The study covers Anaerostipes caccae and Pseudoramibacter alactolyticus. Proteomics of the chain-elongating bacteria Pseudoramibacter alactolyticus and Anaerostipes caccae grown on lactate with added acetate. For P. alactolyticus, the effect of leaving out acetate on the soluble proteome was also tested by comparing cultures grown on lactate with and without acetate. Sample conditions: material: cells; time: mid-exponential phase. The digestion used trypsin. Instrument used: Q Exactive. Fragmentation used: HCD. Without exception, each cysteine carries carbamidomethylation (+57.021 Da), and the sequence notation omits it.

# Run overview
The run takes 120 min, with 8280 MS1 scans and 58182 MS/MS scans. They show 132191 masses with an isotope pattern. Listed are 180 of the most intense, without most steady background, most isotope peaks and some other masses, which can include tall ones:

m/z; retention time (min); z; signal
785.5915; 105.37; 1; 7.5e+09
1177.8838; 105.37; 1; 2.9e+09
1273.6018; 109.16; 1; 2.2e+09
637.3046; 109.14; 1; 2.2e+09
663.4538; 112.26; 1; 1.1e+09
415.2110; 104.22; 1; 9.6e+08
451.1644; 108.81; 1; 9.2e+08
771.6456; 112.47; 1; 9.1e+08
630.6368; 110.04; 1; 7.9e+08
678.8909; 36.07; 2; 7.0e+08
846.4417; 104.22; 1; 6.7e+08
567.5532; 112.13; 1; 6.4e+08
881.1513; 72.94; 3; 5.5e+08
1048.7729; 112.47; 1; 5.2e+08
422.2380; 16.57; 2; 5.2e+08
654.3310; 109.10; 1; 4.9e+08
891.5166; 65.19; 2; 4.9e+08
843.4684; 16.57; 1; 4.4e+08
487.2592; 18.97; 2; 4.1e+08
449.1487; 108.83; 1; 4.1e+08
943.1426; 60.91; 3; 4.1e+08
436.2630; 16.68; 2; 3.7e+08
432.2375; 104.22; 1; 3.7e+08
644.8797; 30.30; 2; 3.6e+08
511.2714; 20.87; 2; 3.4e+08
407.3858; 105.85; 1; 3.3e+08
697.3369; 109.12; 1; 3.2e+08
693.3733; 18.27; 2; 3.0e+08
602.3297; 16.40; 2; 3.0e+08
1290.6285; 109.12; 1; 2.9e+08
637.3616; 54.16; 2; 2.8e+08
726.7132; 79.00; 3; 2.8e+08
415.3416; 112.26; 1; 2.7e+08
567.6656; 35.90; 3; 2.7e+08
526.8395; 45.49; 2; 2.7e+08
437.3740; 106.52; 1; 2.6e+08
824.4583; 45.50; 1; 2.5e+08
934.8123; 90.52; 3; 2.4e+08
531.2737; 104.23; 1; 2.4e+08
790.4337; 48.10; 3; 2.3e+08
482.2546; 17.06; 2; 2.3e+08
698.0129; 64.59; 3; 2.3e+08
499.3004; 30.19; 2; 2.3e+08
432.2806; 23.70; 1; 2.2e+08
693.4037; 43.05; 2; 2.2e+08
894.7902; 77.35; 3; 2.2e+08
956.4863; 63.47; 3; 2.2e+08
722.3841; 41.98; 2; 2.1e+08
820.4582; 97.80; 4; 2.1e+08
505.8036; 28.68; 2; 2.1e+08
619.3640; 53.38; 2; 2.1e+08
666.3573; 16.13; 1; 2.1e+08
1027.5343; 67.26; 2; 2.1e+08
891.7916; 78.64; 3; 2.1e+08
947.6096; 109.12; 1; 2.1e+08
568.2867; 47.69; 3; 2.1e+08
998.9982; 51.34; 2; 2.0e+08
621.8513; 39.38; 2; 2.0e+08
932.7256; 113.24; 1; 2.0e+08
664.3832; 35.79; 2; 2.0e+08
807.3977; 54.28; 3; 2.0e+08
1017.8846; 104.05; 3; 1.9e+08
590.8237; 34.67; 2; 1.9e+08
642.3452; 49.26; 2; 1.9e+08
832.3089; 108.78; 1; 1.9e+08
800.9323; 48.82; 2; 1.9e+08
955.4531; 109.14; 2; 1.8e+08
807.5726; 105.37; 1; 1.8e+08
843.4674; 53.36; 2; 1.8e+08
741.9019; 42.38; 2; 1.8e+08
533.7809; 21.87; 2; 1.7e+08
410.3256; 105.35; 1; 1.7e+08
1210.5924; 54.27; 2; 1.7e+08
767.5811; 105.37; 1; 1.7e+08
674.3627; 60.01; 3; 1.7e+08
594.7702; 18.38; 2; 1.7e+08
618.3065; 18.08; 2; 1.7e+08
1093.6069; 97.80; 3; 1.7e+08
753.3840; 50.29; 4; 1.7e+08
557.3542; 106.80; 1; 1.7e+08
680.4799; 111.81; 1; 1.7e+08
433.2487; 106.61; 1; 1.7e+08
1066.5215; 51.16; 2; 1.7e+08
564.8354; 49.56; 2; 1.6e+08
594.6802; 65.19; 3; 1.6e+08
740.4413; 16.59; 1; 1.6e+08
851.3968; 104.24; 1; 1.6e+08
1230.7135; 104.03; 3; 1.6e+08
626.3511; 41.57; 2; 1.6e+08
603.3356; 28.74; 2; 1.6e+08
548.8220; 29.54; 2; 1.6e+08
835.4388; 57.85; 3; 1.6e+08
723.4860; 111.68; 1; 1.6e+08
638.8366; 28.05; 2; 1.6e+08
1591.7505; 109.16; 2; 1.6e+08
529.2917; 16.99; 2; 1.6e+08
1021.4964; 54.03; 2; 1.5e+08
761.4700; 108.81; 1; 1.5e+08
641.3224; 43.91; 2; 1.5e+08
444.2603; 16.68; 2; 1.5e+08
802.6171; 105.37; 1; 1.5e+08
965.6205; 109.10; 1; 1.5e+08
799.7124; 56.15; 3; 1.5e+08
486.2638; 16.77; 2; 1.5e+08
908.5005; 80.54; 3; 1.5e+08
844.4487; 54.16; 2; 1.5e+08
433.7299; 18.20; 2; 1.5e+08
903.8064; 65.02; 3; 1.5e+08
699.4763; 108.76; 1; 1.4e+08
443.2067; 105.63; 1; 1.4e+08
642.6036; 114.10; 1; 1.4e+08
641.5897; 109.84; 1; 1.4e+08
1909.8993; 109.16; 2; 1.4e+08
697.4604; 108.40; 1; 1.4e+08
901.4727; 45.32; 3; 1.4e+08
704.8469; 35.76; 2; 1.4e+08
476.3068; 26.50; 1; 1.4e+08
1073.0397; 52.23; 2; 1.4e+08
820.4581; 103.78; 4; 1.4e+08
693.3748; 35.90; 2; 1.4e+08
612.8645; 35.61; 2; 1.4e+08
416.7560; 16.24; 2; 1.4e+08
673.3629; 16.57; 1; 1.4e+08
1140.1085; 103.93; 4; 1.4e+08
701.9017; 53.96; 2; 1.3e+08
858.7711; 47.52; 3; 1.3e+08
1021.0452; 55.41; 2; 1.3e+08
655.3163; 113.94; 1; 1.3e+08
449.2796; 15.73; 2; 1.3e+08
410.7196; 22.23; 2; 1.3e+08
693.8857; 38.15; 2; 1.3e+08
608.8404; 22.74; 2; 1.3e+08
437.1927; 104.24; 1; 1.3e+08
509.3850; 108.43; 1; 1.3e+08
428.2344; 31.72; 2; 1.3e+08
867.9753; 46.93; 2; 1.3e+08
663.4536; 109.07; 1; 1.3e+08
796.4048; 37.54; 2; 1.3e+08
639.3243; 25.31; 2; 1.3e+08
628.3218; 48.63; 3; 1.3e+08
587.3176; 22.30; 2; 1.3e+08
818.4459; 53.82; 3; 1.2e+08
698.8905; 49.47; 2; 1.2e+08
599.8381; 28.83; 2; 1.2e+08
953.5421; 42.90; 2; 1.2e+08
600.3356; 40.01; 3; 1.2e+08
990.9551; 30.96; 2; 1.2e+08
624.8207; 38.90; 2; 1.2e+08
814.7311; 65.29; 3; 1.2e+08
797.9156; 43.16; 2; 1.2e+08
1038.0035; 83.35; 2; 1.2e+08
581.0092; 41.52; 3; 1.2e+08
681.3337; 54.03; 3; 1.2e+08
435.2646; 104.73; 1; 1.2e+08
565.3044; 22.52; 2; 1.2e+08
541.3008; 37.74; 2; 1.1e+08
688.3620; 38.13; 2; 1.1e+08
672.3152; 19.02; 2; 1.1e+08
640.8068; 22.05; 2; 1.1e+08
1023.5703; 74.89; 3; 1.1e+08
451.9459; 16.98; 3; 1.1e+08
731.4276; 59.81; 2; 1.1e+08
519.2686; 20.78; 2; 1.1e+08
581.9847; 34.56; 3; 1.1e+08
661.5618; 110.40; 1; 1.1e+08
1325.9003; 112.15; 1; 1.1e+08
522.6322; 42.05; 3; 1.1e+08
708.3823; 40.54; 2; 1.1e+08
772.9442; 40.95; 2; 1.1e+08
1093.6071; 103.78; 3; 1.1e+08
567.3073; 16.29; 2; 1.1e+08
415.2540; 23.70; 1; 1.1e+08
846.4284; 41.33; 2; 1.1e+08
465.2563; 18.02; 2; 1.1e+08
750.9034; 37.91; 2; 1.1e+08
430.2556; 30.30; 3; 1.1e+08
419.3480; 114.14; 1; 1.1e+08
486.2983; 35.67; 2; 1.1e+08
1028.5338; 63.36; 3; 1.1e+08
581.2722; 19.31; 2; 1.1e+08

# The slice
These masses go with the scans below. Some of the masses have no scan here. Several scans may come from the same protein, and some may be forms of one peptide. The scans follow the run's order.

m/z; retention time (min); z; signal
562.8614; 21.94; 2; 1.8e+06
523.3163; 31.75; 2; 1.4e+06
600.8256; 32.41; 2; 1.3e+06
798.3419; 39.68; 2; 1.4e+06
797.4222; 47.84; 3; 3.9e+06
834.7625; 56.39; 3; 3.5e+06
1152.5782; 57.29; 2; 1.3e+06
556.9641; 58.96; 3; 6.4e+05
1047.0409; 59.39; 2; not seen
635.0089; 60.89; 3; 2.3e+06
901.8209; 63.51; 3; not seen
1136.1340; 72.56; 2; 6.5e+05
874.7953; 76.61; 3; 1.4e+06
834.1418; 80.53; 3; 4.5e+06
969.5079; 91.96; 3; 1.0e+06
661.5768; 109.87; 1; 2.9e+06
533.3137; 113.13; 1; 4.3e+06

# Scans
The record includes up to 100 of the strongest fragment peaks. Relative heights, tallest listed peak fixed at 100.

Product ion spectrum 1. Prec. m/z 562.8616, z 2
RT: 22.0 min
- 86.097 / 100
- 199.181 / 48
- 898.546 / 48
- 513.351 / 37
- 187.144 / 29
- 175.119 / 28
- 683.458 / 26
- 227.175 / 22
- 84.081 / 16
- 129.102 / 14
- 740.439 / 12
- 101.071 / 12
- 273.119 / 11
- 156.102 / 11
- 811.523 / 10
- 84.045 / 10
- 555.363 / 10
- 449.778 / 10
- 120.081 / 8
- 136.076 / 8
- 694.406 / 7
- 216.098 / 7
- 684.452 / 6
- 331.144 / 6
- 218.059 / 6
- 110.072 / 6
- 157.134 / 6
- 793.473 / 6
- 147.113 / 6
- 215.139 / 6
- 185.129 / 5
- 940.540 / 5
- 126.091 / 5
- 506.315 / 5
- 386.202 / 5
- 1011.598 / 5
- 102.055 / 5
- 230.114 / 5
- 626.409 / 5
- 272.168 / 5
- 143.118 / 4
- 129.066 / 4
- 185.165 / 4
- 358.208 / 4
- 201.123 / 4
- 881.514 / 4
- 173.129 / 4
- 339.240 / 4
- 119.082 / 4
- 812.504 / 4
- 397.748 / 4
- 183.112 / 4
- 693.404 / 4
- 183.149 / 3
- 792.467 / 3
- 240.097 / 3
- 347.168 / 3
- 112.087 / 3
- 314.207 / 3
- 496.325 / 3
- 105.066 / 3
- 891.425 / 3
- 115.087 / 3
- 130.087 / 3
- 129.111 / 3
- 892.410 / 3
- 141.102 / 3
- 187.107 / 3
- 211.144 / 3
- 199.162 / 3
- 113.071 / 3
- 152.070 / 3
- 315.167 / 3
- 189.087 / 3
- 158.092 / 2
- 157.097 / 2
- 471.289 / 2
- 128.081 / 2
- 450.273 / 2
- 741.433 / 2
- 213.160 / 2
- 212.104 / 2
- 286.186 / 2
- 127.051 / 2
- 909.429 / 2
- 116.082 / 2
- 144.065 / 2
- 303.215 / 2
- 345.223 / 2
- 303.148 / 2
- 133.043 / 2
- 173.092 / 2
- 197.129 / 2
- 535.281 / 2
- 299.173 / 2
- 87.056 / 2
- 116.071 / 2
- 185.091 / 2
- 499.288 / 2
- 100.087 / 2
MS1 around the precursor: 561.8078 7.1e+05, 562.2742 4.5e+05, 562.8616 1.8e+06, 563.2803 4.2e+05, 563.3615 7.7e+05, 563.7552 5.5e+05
Peptide call: LLSQGIPIKR
Confidence in the match: 98%
Protein: inorganic diphosphatase (HMP0721_2076, E6MJ91)
Labelled peaks: 175.12 [y1]; 303.22 [y2]; 513.35 [y4]; 683.46 [y6]; 811.52 [y7]; 898.55 [y8]; 449.78 [y8++]; 506.32 [y9++]; 227.18 [b2]; 314.21 [b3]; 499.29 [b5]; 158.09 [y1-NH3]; 286.19 [y2-NH3]; 496.33 [y4-NH3]; 397.75 [y7-NH3++]; 881.51 [y8-NH3]; 199.18 [a2]; 173.13 [int. LS-CO]; 183.11 [int. LS-H2O]; 183.15 [int. IP-CO]; 201.12 [int. LS]; 211.14 [int. IP]; 216.10 [int. SQ]; 273.12 [int. SQG]; 299.17 [int. QGI]; 339.24 [int. PIK]; 386.20 [int. LSQG]; 84.05 [immonium Q-NH3]; 84.08 [immonium K-NH3]; 86.10 [immonium L/I]; 101.07 [immonium Q]; 112.09 [immonium R-NH3]

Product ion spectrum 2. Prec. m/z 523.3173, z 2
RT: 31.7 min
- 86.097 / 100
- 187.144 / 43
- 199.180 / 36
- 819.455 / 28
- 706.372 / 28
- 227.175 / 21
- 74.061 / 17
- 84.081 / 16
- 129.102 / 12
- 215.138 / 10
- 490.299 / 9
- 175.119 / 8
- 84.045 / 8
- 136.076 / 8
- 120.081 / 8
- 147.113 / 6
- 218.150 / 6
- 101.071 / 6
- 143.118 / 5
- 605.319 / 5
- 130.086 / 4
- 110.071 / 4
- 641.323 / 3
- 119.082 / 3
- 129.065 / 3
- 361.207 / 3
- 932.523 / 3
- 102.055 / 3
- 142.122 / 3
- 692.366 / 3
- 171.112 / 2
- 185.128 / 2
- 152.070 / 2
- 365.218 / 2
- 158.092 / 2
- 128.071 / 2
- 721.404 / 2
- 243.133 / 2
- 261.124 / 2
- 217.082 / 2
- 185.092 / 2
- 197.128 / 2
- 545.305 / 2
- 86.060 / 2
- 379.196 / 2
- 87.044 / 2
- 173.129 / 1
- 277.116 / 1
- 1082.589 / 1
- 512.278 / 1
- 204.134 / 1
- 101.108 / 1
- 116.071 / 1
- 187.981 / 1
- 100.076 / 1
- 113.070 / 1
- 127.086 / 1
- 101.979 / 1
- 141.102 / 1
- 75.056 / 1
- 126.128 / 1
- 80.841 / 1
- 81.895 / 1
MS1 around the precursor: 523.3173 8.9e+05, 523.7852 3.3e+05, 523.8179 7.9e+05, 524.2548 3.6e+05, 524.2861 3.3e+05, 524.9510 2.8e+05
Peptide call: LLITDTTLR
Confidence in the match: 99%
Protein: Pyruvate carboxylase (pyc, E6ME66)
Labelled peaks: 175.12 [y1]; 490.30 [y4]; 605.32 [y5]; 706.37 [y6]; 819.46 [y7]; 227.18 [b2]; 158.09 [y1-NH3]; 199.18 [a2]; 187.14 [int. IT-CO]; 197.13 [int. IT-H2O]; 215.14 [int. IT]; 217.08 [int. TD]; 74.06 [immonium T]; 86.10 [immonium L/I]

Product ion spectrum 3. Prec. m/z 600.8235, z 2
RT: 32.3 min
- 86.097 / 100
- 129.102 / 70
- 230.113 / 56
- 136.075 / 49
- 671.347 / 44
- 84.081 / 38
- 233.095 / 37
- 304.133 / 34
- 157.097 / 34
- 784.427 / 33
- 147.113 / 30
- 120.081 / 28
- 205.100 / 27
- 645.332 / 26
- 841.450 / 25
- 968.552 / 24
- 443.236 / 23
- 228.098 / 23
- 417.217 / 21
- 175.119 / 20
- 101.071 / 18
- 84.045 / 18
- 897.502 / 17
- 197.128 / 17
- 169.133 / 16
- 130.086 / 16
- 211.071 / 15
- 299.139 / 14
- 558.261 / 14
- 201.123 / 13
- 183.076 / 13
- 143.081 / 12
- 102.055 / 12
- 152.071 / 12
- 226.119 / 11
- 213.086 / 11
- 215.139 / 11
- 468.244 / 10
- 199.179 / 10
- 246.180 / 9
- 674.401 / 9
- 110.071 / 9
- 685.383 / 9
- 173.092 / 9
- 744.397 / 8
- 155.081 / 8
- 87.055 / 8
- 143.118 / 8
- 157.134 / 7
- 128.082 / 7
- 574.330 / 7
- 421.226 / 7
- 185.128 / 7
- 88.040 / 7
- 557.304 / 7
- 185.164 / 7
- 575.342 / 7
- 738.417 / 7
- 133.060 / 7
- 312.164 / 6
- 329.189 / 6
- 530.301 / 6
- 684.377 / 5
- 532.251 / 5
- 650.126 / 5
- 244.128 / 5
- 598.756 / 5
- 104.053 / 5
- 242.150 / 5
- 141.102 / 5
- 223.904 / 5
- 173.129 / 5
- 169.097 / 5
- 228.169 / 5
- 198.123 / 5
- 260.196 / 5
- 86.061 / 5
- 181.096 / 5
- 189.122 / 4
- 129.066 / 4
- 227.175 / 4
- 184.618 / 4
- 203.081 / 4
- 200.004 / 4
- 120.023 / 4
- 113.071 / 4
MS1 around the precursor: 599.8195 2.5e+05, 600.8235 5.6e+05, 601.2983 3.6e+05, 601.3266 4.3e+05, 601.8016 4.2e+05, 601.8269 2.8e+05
Peptide call: TMALIIDNPGR
Confidence in the match: 99%
Protein: inorganic diphosphatase (HMP0721_2076, E6MJ91)
Labelled peaks: 175.12 [y1]; 329.19 [y3]; 443.24 [y4]; 558.26 [y5]; 671.35 [y6]; 784.43 [y7]; 968.55 [y9]; 233.10 [b2]; 304.13 [b3]; 417.22 [b4]; 530.30 [b5]; 312.16 [y3-NH3]; 205.10 [a2]; 86.10 [immonium L/I]; 87.06 [immonium N]; 88.04 [immonium D]; 104.05 [immonium M]

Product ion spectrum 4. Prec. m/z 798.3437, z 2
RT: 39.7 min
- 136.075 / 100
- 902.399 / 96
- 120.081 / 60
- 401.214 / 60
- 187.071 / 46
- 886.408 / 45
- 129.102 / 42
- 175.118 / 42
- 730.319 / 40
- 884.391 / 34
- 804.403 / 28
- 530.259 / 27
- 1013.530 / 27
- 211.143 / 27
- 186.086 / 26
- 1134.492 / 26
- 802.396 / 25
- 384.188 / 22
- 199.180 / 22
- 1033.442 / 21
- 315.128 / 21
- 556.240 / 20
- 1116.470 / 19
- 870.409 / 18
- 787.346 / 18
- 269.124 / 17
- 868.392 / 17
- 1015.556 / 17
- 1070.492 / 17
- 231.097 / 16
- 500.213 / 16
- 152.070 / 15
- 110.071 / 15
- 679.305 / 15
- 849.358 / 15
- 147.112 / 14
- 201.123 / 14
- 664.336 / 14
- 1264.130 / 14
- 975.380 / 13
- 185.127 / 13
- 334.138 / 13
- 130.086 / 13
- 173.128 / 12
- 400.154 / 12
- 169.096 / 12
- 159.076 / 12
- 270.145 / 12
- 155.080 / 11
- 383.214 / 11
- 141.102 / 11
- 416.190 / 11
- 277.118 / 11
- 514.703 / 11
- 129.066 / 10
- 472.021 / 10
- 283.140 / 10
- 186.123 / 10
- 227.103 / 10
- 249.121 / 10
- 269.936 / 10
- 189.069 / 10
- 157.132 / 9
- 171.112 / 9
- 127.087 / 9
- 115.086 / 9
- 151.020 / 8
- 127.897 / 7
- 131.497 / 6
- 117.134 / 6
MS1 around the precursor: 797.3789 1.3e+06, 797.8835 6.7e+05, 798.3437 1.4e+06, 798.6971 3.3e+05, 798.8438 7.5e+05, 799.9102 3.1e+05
Peptide call: none found

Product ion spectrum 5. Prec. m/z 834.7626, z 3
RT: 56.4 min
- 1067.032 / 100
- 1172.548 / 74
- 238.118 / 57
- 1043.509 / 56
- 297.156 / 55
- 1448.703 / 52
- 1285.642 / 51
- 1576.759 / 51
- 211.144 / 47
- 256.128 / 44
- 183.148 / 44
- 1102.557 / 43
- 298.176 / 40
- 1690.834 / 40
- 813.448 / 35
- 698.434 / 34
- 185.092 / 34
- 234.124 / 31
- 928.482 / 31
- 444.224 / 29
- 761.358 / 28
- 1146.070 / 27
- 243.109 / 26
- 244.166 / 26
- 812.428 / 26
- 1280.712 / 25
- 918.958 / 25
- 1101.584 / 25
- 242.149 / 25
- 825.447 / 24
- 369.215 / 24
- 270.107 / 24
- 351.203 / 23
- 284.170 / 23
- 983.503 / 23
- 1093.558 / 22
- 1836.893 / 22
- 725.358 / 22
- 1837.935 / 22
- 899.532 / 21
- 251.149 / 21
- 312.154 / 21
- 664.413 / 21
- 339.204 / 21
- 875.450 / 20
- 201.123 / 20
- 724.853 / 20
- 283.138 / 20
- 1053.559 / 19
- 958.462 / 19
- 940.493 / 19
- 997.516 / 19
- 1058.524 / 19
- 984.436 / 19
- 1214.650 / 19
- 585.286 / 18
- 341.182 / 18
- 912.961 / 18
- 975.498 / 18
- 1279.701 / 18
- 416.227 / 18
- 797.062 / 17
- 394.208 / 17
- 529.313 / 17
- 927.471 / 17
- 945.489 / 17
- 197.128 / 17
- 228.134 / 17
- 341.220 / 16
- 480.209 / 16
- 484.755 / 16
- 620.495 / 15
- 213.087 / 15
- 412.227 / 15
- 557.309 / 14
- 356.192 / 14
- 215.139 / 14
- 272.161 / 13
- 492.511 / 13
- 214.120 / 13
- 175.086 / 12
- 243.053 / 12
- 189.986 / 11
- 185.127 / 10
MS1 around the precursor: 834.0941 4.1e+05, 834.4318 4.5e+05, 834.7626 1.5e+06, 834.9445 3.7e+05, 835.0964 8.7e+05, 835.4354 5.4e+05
Peptide call: LPSAPAQFIQYLEDDDRPQVAK as its M+1 isotope
Confidence in the match: 99%
Protein: Aspartate-semialdehyde dehydrogenase (asd, E6MK27)
Labelled peaks: 698.43 [y6]; 813.45 [y7]; 928.48 [y8]; 1043.51 [y9]; 1172.55 [y10]; 1285.64 [y11]; 1448.70 [y12]; 724.85 [y12++]; 1576.76 [y13]; 1836.89 [y15]; 918.96 [y15++]; 1067.03 [y18++]; 1102.56 [y19++]; 1146.07 [y20++]; 211.14 [b2]; 298.18 [b3]; 369.22 [b4]; 812.43 [b8]; 1053.56 [b10]; 201.12 [y2-NH3]; 1058.52 [y18-NH3++]; 1093.56 [y19-H2O++]; 351.20 [b4-H2O]; 183.15 [a2]; 341.22 [a4]; 185.09 [int. PS]; 228.13 [int. QV]; 238.12 [int. PSA-H2O]; 242.15 [int. IQ]; 256.13 [int. PSA]; 297.16 [int. PAQ]; 444.22 [int. PAQF]; 557.31 [int. PAQFI]; 725.36 [y12++ iso1]

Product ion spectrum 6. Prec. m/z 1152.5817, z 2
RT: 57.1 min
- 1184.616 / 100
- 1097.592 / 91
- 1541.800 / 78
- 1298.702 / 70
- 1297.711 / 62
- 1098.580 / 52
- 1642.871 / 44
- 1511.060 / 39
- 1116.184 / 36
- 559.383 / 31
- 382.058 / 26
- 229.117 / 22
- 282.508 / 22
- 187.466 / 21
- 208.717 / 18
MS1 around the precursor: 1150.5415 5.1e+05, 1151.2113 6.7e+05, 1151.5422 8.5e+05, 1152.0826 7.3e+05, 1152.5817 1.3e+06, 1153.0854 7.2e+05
Peptide call: LDGGN[Deamidated]GFTGSVISPYYDSLLVK as its M+1 isotope
Confidence in the match: 55%
Other candidates: LDGGNGFTGSVISPYYDSLLVK as its M+2 isotope (confidence 5%)
Protein: Pyruvate carboxylase (pyc, E6ME66), if the peptide is right
Labelled peaks (top candidate): 559.38 [y5]; 1097.59 [y9]; 1184.62 [y10]; 1297.71 [y11]; 229.12 [b2]

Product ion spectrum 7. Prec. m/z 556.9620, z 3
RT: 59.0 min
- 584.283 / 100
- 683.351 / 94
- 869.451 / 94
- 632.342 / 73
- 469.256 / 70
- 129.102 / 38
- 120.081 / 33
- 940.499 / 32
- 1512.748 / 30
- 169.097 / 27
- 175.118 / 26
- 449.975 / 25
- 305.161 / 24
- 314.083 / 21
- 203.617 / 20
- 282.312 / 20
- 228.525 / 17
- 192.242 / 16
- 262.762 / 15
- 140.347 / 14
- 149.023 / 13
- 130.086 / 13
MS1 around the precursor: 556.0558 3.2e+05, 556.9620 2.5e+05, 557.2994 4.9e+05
Peptide call: GKDLAFPASVVDFFR
Confidence in the match: 98%
Protein: Pyruvate carboxylase (pyc, E6ME66)
Labelled peaks: 175.12 [y1]; 469.26 [y3]; 584.28 [y4]; 683.35 [y5]; 869.45 [y7]; 632.34 [b6]; 305.16 [y2-NH3]; 169.10 [b2-NH3]; 120.08 [immonium F]

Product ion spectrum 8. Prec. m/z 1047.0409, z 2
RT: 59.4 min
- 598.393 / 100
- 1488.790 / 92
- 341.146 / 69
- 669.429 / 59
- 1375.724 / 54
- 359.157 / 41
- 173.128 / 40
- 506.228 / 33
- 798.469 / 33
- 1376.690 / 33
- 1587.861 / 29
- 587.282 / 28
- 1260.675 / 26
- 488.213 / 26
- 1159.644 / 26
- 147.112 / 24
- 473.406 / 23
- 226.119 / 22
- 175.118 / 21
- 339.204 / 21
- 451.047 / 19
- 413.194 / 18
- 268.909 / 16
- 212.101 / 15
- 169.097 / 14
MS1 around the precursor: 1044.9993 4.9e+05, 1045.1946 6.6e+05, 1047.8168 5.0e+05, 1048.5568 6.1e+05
Peptide call: ETQFVLDTFDVEAPQLIK
Confidence in the match: 99%
Protein: inorganic diphosphatase (HMP0721_2076, E6MJ91)
Labelled peaks: 147.11 [y1]; 598.39 [y5]; 669.43 [y6]; 798.47 [y7]; 1159.64 [y10]; 1260.68 [y11]; 1375.72 [y12]; 1488.79 [y13]; 1587.86 [y14]; 359.16 [b3]; 506.23 [b4]; 341.15 [b3-H2O]; 488.21 [b4-H2O]; 587.28 [b5-H2O]; 169.10 [int. AP]; 226.12 [int. PQ]; 339.20 [int. PQL]

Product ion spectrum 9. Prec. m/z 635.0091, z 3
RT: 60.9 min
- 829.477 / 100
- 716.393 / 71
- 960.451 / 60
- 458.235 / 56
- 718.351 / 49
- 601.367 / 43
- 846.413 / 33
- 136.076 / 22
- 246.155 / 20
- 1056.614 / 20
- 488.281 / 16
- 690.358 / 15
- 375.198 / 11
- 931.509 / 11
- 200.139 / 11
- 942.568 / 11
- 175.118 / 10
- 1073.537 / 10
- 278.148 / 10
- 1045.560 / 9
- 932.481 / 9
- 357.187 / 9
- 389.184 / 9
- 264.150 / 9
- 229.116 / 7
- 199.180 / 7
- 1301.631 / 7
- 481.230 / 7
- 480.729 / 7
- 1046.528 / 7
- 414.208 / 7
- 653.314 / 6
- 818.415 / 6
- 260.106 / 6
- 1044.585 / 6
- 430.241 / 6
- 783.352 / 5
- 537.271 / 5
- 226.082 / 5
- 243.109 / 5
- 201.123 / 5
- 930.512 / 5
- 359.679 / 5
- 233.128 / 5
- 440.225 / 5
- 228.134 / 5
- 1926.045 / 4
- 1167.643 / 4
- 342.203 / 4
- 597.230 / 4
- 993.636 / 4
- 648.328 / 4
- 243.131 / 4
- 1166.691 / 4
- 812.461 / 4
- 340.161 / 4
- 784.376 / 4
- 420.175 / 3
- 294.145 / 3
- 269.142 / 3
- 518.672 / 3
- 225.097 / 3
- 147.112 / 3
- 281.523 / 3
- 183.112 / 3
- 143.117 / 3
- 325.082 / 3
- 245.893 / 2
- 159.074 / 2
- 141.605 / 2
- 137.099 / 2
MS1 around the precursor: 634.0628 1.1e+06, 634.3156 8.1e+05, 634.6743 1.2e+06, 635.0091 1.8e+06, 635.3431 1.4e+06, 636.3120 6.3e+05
Peptide call: RAETPYQNIIDLLEAR as its M+1 isotope
Confidence in the match: 99%
Protein: inorganic diphosphatase (HMP0721_2076, E6MJ91)
Labelled peaks: 175.12 [y1]; 246.16 [y2]; 375.20 [y3]; 488.28 [y4]; 601.37 [y5]; 716.39 [y6]; 829.48 [y7]; 942.57 [y8]; 1056.61 [y9]; 357.19 [b3]; 458.24 [b4]; 278.15 [b5++]; 718.35 [b6]; 359.68 [b6++]; 846.41 [b7]; 960.45 [b8]; 480.73 [b8++]; 1073.54 [b9]; 537.27 [b9++]; 1167.64 [y10-NH3]; 340.16 [b3-NH3]; 440.23 [b4-H2O]; 269.14 [b5-H2O++]; 430.24 [a4]; 690.36 [a6]; 818.42 [a7]; 200.14 [int. NI-CO]; 201.12 [int. ID-CO]; 228.13 [int. NI]; 229.12 [int. ID]; 243.11 [int. QN]; 243.13 [int. LE]; 342.20 [int. IID]; 389.18 [int. PYQ]; 136.08 [immonium Y]; 481.23 [b8++ iso1]

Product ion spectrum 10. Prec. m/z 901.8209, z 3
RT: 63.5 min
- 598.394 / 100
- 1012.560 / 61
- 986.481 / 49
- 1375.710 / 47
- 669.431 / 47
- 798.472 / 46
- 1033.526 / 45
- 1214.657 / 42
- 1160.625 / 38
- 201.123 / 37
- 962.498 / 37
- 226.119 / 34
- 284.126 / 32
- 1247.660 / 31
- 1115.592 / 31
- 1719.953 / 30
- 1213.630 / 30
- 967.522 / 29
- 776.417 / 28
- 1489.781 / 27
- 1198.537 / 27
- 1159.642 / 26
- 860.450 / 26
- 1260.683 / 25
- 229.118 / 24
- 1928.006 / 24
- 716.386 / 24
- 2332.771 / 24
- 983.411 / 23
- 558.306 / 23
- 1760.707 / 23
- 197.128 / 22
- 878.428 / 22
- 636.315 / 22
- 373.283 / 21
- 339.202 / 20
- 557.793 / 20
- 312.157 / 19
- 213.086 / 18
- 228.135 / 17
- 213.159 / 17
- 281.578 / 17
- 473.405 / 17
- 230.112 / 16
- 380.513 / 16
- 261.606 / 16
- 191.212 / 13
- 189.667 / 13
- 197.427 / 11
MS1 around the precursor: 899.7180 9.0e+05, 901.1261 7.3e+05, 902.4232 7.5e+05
Peptide call: LGPVNKETQFVLDTFDVEAPQLIK as its M+2 isotope
Confidence in the match: 85%
Other candidates: LGPVN[Deamidated]KETQFVLDTFDVEAPQLIK as its M+1 isotope (confidence 5%)
Protein: inorganic diphosphatase (HMP0721_2076, E6MJ91)
Labelled peaks (top candidate): 373.28 [y3]; 598.39 [y5]; 669.43 [y6]; 798.47 [y7]; 1012.56 [y9]; 1159.64 [y10]; 1260.68 [y11]; 1375.71 [y12]; 967.52 [b9]; 557.79 [b10++]; 339.20 [int. PQL]

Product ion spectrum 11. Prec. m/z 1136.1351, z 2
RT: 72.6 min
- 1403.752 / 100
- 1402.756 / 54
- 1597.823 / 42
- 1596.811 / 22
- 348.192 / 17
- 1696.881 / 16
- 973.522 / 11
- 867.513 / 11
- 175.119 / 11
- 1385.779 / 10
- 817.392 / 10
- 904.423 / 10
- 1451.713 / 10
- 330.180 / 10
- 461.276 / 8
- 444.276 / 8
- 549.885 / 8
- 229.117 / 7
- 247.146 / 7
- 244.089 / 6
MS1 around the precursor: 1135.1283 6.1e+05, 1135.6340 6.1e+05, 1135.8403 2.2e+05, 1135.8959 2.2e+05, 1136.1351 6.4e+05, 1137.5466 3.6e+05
Peptide call: FVTLLVGHPWFEIAALAASAR as its M+2 isotope
Confidence in the match: 90%
Protein: Aspartate-semialdehyde dehydrogenase (asd, E6MK27)
Labelled peaks: 175.12 [y1]; 1402.76 [y13]; 1596.81 [y15]; 247.15 [b2]; 348.19 [b3]; 461.28 [b4]; 867.51 [b8]; 330.18 [b3-H2O]; 1403.75 [y13 iso1]; 1597.82 [y15 iso1]

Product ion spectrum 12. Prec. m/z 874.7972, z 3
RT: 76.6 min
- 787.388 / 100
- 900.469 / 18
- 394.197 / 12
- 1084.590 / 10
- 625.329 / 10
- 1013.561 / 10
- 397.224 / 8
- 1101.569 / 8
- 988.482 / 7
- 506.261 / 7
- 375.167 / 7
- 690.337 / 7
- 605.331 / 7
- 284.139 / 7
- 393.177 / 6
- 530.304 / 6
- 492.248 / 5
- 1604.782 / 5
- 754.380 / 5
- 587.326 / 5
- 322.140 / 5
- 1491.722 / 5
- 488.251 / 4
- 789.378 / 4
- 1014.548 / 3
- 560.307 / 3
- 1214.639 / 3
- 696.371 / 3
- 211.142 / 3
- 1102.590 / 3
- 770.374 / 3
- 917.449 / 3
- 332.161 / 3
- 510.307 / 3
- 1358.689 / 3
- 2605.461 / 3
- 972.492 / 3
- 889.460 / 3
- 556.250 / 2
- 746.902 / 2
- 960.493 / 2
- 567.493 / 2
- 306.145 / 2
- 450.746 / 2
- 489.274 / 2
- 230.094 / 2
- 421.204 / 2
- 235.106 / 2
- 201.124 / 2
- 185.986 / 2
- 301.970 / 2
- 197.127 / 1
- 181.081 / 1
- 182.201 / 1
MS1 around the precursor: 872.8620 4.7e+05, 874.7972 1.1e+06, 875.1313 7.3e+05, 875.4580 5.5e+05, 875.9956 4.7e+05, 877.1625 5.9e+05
Peptide call: RSMAMLPILPFTDQKLSYNIQR
Confidence in the match: 45%
Protein: Tapetum specific protein TAP35/TAP44 (ANACAC_00490, B0MAB5, Anaerostipes caccae), if the peptide is right
Labelled peaks: 530.30 [y4]; 690.34 [b6]; 787.39 [b7]; 394.20 [b7++]; 900.47 [b8]; 450.75 [b8++]; 1013.56 [b9]; 1014.55 [y17-H2O++]; 770.37 [b7-NH3]; 201.12 [int. LS]; 211.14 [int. LP]

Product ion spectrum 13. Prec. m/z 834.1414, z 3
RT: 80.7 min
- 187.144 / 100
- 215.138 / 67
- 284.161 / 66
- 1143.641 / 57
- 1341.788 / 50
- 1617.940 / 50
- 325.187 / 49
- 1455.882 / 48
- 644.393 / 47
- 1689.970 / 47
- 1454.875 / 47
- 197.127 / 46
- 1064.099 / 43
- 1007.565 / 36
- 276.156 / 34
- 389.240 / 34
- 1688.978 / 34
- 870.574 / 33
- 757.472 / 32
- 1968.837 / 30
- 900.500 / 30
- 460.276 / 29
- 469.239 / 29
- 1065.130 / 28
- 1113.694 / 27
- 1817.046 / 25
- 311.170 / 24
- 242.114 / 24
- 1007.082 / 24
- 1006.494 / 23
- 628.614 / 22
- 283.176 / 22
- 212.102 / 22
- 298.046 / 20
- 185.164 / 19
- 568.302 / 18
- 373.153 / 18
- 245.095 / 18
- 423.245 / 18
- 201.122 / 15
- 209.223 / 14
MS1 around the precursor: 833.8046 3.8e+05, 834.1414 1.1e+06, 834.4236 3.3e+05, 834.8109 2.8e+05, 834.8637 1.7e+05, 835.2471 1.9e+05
Peptide call: ITSAGGPVQAYLDIDKIIALALEK as its M+1 isotope
Confidence in the match: 99%
Protein: Pyruvate carboxylase (pyc, E6ME66)
Labelled peaks: 276.16 [y2]; 389.24 [y3]; 460.28 [y4]; 644.39 [y6]; 757.47 [y7]; 870.57 [y8]; 1113.69 [y10]; 1341.79 [y12]; 1454.88 [y13]; 1617.94 [y14]; 1688.98 [y15]; 1817.05 [y16]; 1007.08 [y18++]; 1064.10 [y20++]; 215.14 [b2]; 900.50 [y16-NH3++]; 197.13 [b2-H2O]; 284.16 [b3-H2O]; 469.24 [b6-H2O]; 187.14 [a2]; 212.10 [int. GGP]; 311.17 [int. GGPV]; 325.19 [int. PVQ]; 1455.88 [y13 iso1]; 1689.97 [y15 iso1]

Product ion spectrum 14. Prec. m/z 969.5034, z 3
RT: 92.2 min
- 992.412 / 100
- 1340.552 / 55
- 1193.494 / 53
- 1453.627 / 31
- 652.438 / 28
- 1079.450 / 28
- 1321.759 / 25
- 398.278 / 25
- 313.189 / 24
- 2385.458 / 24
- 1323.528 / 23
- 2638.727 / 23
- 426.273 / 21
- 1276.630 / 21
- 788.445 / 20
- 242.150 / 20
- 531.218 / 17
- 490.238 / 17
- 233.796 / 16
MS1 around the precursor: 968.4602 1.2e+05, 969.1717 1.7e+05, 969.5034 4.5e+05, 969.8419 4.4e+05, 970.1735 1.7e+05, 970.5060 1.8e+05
Peptide call: AIAGLLLSAIISDTLLFNSPTCTDQDR as its M+1 isotope
Confidence in the match: 90%
Protein: inorganic diphosphatase (HMP0721_2076, E6MJ91)
Labelled peaks: 992.41 [y8]; 1079.45 [y9]; 1193.49 [y10]; 1340.55 [y11]; 1453.63 [y12]; 313.19 [b4]; 426.27 [b5]; 652.44 [b7]; 531.22 [y9-H2O++]; 1323.53 [y11-NH3]; 1321.76 [b14-H2O]; 398.28 [a5]; 242.15 [int. IAG]

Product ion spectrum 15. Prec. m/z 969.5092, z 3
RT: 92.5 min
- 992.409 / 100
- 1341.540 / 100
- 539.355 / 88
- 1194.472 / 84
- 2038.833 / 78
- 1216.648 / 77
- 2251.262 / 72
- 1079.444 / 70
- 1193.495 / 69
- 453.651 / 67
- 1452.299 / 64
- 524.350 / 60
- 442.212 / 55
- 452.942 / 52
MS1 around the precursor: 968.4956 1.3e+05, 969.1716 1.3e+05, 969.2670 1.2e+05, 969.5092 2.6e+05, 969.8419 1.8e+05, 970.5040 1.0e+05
Peptide call: AIAGLLLSAIISDTLLFN[Deamidated]SPTCTDQDR
Confidence in the match: 50%
Other candidates: AIAGLLLSAIISDTLLFNSPTCTDQDR as its M+1 isotope (confidence 5%)
Protein: inorganic diphosphatase (HMP0721_2076, E6MJ91), if the peptide is right
Labelled peaks (top candidate): 992.41 [y8]; 1079.44 [y9]; 1194.47 [y10]; 1341.54 [y11]; 539.36 [b6]

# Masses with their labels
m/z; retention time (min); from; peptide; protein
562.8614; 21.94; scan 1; LLSQGIPIKR; inorganic diphosphatase (E6MJ91)
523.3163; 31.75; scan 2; LLITDTTLR; pyc
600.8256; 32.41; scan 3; TMALIIDNPGR; inorganic diphosphatase (E6MJ91)
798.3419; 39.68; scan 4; not assigned; -
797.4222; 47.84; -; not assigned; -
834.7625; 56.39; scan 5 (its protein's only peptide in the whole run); LPSAPAQFIQYLEDDDRPQVAK as its M+1 isotope; asd (rests on one peptide)
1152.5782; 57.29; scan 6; LDGGN[Deamidated]GFTGSVISPYYDSLLVK as its M+1 isotope (uncertain); pyc, if the peptide is right
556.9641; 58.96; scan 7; GKDLAFPASVVDFFR; pyc
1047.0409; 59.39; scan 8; ETQFVLDTFDVEAPQLIK; inorganic diphosphatase (E6MJ91)
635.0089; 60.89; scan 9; RAETPYQNIIDLLEAR as its M+1 isotope; inorganic diphosphatase (E6MJ91)
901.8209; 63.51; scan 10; LGPVNKETQFVLDTFDVEAPQLIK as its M+2 isotope; inorganic diphosphatase (E6MJ91)
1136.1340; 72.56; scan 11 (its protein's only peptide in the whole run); FVTLLVGHPWFEIAALAASAR as its M+2 isotope; asd (rests on one peptide)
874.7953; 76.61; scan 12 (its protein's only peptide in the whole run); RSMAMLPILPFTDQKLSYNIQR (only a guess); Tapetum specific protein TAP35/TAP44 (B0MAB5), if the peptide is right (rests on one peptide)
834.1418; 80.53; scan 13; ITSAGGPVQAYLDIDKIIALALEK as its M+1 isotope; pyc
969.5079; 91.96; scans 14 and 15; AIAGLLLSAIISDTLLFNSPTCTDQDR as its M+1 isotope; inorganic diphosphatase (E6MJ91)
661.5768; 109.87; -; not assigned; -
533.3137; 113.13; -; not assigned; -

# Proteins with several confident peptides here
- Scans 1, 3, 8, 9, 10 and 14: 6 peptides of inorganic diphosphatase (HMP0721_2076, E6MJ91). These scans cover residues 46-69, 95-105, 140-155, 241-250 and 373-399 of its 546 residues. Scan 15 may belong here too.
- Scans 2, 7 and 13: 3 peptides of Pyruvate carboxylase (pyc, E6ME66). These scans cover residues 53-76, 531-539 and 900-914 of its 1145 residues. Scan 6 may belong here too.
- Scans 5 and 11: 2 peptides of Aspartate-semialdehyde dehydrogenase (asd, E6MK27). These scans cover residues 19-39 and 283-304 of its 362 residues.